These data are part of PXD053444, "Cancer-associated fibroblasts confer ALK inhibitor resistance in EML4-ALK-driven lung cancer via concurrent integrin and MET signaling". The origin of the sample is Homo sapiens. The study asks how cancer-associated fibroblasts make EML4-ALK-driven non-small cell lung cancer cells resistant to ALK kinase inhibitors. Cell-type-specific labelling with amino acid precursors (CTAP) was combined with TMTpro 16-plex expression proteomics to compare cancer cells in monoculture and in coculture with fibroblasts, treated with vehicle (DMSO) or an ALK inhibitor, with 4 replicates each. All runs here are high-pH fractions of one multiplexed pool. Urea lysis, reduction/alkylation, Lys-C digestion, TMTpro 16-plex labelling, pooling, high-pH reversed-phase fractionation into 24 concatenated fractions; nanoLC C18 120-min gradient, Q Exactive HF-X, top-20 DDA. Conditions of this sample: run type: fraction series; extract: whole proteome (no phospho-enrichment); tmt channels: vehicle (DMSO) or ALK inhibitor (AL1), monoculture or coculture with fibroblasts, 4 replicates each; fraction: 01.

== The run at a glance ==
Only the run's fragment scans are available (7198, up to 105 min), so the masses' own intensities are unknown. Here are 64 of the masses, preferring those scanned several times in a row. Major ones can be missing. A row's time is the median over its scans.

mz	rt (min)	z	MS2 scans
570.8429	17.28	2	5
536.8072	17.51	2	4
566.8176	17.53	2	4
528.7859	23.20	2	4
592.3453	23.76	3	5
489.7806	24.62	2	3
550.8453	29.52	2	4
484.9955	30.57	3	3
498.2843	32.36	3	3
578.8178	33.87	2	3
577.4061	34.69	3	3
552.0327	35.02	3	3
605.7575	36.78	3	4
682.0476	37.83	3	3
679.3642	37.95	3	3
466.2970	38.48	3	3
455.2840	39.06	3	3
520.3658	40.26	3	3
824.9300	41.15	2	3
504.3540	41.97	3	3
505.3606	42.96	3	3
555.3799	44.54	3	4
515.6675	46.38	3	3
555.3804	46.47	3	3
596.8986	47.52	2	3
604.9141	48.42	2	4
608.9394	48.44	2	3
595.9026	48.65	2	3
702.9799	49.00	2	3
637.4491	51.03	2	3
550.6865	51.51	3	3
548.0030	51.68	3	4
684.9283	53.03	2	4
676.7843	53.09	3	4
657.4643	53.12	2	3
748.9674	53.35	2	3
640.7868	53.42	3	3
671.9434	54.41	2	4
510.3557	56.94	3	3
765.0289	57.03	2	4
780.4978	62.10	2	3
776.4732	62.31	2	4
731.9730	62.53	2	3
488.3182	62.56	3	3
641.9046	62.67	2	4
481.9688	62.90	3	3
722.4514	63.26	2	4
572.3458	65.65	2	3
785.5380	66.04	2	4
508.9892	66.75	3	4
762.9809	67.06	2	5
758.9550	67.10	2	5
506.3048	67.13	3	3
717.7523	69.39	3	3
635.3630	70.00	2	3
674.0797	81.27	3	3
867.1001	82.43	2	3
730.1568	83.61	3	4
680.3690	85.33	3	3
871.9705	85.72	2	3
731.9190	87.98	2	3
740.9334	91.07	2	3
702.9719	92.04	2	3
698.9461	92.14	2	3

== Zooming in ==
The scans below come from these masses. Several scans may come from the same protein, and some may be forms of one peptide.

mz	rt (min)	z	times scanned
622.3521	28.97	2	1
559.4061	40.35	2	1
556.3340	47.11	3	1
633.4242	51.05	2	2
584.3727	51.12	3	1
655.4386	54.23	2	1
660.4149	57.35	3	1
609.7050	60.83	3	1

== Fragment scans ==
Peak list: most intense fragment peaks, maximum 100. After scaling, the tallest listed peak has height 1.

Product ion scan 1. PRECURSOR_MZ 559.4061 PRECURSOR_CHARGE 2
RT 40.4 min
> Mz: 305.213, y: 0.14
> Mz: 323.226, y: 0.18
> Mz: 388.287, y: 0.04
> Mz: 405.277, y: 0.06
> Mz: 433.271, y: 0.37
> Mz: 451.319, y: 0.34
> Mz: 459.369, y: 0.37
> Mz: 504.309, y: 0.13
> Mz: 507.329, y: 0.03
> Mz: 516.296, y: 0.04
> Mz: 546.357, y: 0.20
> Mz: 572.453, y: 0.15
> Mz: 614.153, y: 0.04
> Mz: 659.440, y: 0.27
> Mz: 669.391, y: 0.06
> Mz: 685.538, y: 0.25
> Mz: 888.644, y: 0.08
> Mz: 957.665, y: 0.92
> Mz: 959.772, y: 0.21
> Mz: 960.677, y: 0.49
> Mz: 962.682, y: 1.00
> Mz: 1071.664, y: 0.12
Likeliest peptide: no confident match

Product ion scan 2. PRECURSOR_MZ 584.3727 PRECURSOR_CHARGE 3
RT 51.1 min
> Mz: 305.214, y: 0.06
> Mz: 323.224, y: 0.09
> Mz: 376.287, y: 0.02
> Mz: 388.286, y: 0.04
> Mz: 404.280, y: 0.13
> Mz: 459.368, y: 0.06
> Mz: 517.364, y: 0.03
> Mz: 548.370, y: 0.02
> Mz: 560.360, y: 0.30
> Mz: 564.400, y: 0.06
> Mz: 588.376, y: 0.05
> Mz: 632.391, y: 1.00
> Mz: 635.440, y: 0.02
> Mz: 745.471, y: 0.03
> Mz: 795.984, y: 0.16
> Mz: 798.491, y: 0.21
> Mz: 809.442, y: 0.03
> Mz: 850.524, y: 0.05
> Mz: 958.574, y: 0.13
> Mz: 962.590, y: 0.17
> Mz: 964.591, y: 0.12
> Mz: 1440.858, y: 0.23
Likeliest peptide: (+304.21)-VIDLRTNAIK(+304.21)
Chance of being right: 0.99
From: Autophagy-related protein 16-1 (ATG16L1, Q676U5)
Labelled peaks: 564.400 -> y2; 635.440 -> y3; 850.524 -> y5; 560.360 -> y7++; 404.280 -> b1; 517.364 -> b2; 632.391 -> b3; 745.471 -> b4; 376.287 -> a1; 305.214 -> cleaved tag

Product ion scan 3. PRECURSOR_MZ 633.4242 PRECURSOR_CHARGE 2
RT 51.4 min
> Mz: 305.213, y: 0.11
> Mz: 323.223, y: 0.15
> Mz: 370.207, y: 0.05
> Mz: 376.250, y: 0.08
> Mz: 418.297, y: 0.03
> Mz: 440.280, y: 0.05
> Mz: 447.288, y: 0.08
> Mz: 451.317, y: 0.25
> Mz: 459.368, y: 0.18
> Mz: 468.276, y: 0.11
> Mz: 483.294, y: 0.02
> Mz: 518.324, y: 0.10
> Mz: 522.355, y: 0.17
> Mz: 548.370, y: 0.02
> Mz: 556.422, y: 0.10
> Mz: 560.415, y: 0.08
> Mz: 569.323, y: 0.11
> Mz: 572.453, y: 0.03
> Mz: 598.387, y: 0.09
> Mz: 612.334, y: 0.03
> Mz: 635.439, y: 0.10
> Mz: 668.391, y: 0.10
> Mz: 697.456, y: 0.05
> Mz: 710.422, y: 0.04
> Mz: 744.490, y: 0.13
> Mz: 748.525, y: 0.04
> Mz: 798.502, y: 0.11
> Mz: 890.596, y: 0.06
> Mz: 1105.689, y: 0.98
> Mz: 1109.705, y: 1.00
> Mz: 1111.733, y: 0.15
Likeliest peptide: (+304.21)-AAALLAK(+304.21)
Chance of being right: 0.60
Other possibilities: (+304.21)-AAAILAK(+304.21) (0.40)
Leucine and isoleucine cannot be told apart here.
From: UBX domain-containing protein 4 (UBXN4, Q92575) (or a close relative)
Labelled peaks for the first candidate: 451.317 -> y1; 522.355 -> y2; 635.439 -> y3; 748.525 -> y4; 890.596 -> y6; 376.250 -> b1; 447.288 -> b2; 518.324 -> b3; 744.490 -> b5; 305.213 -> cleaved tag

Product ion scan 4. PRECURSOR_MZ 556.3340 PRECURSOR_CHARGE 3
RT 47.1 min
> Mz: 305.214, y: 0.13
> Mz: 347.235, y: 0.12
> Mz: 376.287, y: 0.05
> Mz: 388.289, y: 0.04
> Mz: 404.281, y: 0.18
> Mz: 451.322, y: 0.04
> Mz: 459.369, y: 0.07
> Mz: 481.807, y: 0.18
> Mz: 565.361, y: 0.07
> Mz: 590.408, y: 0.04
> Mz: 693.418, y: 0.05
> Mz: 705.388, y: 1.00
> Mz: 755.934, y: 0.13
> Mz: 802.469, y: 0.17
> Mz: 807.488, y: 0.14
Likeliest peptide: (+304.21)-VWDLRQNK(+304.21)
Chance of being right: 0.99
From: U5 small nuclear ribonucleoprotein 40 kDa protein (SNRNP40, Q96DI7)
Labelled peaks: 451.322 -> y1; 565.361 -> y2; 693.418 -> y3; 481.807 -> y5++; 404.281 -> b1; 705.388 -> b3; 376.287 -> a1; 305.214 -> cleaved tag

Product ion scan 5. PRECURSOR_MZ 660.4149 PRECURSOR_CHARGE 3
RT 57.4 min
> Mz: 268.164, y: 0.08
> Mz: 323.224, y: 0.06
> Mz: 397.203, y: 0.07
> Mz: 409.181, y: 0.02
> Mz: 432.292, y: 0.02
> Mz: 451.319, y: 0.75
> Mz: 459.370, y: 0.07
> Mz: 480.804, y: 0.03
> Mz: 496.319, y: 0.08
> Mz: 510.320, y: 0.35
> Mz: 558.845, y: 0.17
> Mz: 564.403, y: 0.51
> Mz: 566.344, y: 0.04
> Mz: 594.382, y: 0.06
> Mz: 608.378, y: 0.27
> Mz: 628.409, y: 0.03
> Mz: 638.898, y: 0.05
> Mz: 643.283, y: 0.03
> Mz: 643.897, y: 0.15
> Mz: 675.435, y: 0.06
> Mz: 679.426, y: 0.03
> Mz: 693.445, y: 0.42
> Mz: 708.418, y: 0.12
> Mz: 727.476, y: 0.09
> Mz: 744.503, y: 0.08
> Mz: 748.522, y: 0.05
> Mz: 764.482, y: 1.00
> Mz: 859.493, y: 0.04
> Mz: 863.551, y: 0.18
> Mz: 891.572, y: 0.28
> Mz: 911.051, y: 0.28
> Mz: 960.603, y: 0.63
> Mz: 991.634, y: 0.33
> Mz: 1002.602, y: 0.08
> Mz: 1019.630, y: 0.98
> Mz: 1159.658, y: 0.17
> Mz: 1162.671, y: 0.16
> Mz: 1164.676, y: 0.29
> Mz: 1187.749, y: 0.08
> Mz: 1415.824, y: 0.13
Likeliest peptide: (+304.21)-RALVFQPVAELK(+304.21)
Chance of being right: 0.99
From: ATP-dependent 6-phosphofructokinase, muscle type (PFKM, P08237)
Labelled peaks: 451.319 -> y1; 564.403 -> y2; 693.445 -> y3; 764.482 -> y4; 863.551 -> y5; 960.603 -> y6; 480.804 -> y6++; 323.224 -> b3++; 744.503 -> b4; 891.572 -> b5; 1019.630 -> b6; 510.320 -> b6++; 558.845 -> b7++; 608.378 -> b8++; 643.897 -> b9++; 1415.824 -> b10; 708.418 -> b10++; 675.435 -> y3-H2O; 628.409 -> b3-NH3; 727.476 -> b4-NH3; 1002.602 -> b6-NH3; 991.634 -> a6; 268.164 -> int(PVA)

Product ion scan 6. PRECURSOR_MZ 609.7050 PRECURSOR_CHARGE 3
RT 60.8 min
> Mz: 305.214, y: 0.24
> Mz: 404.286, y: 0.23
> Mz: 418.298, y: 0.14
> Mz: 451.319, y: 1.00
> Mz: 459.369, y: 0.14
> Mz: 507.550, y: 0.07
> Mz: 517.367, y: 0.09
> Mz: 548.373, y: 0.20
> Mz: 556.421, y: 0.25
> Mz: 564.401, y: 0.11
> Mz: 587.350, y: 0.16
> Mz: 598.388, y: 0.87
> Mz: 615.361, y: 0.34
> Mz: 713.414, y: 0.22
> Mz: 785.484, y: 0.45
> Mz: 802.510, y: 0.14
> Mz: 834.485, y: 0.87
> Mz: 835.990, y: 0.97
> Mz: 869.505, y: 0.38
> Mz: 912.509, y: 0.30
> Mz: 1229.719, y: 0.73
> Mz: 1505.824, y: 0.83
Likeliest peptide: (+304.21)-LVREIAQDFK(+304.21)
Chance of being right: 0.99
From: Histone H3.3 (H3-3A, P84243) (or a close relative)
Labelled peaks: 451.319 -> y1; 598.388 -> y2; 713.414 -> y3; 912.509 -> y5; 418.298 -> b1; 517.367 -> b2; 802.510 -> b4; 1229.719 -> b8; 615.361 -> b8++; 785.484 -> b4-NH3; 305.214 -> cleaved tag

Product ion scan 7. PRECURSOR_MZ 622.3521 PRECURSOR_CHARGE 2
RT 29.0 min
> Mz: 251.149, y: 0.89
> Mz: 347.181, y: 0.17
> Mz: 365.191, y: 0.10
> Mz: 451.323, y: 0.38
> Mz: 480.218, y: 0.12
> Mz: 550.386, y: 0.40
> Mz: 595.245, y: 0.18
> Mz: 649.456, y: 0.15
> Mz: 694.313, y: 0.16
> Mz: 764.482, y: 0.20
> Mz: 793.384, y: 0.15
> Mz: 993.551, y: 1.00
Likeliest peptide: HLNDDVVK(+304.21)
Chance of being right: 0.99
From: Caveolin-1 (CAV1, Q03135)
Labelled peaks: 451.323 -> y1; 550.386 -> y2; 649.456 -> y3; 764.482 -> y4; 993.551 -> y6; 251.149 -> b2; 365.191 -> b3; 480.218 -> b4; 595.245 -> b5; 694.313 -> b6; 793.384 -> b7; 347.181 -> b3-H2O

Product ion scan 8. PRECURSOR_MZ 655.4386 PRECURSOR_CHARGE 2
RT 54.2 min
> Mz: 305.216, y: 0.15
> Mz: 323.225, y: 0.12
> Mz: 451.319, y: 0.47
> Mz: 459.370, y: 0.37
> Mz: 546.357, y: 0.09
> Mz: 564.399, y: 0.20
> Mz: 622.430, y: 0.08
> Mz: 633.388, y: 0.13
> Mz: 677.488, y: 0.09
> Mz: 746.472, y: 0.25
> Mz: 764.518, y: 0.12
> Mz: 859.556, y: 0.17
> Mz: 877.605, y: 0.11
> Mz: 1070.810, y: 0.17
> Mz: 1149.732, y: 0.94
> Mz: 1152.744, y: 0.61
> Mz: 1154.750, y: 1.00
Likeliest peptide: (+304.21)-AGSLLLK(+304.21)
Chance of being right: 0.70
Other possibilities: (+304.21)-AGSLILK(+304.21) (0.15); (+304.21)-AGLSILK(+304.21) (0.05)
From: E3 SUMO-protein ligase RanBP2 (RANBP2, P49792) (or a close relative)
Labelled peaks for the first candidate: 451.319 -> y1; 564.399 -> y2; 677.488 -> y3; 877.605 -> y5; 633.388 -> b4; 746.472 -> b5; 859.556 -> b6; 305.216 -> cleaved tag

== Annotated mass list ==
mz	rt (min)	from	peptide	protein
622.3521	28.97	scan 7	HLNDDVVK(+304.21)	CAV1
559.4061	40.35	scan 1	unknown	-
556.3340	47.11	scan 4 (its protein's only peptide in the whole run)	(+304.21)-VWDLRQNK(+304.21)	SNRNP40 (rests on one peptide)
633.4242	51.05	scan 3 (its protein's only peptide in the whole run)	(+304.21)-AAALLAK(+304.21) (I or L uncertain)	UBXN4 (or a close relative) (rests on one peptide)
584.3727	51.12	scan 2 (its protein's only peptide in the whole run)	(+304.21)-VIDLRTNAIK(+304.21)	ATG16L1 (rests on one peptide)
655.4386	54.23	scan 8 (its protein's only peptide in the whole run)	(+304.21)-AGSLLLK(+304.21) (I or L uncertain)	RANBP2 (or a close relative) (rests on one peptide)
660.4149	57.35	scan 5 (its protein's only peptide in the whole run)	(+304.21)-RALVFQPVAELK(+304.21)	PFKM (rests on one peptide)
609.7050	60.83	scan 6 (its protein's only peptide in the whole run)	(+304.21)-LVREIAQDFK(+304.21)	H3-3A (or a close relative) (rests on one peptide)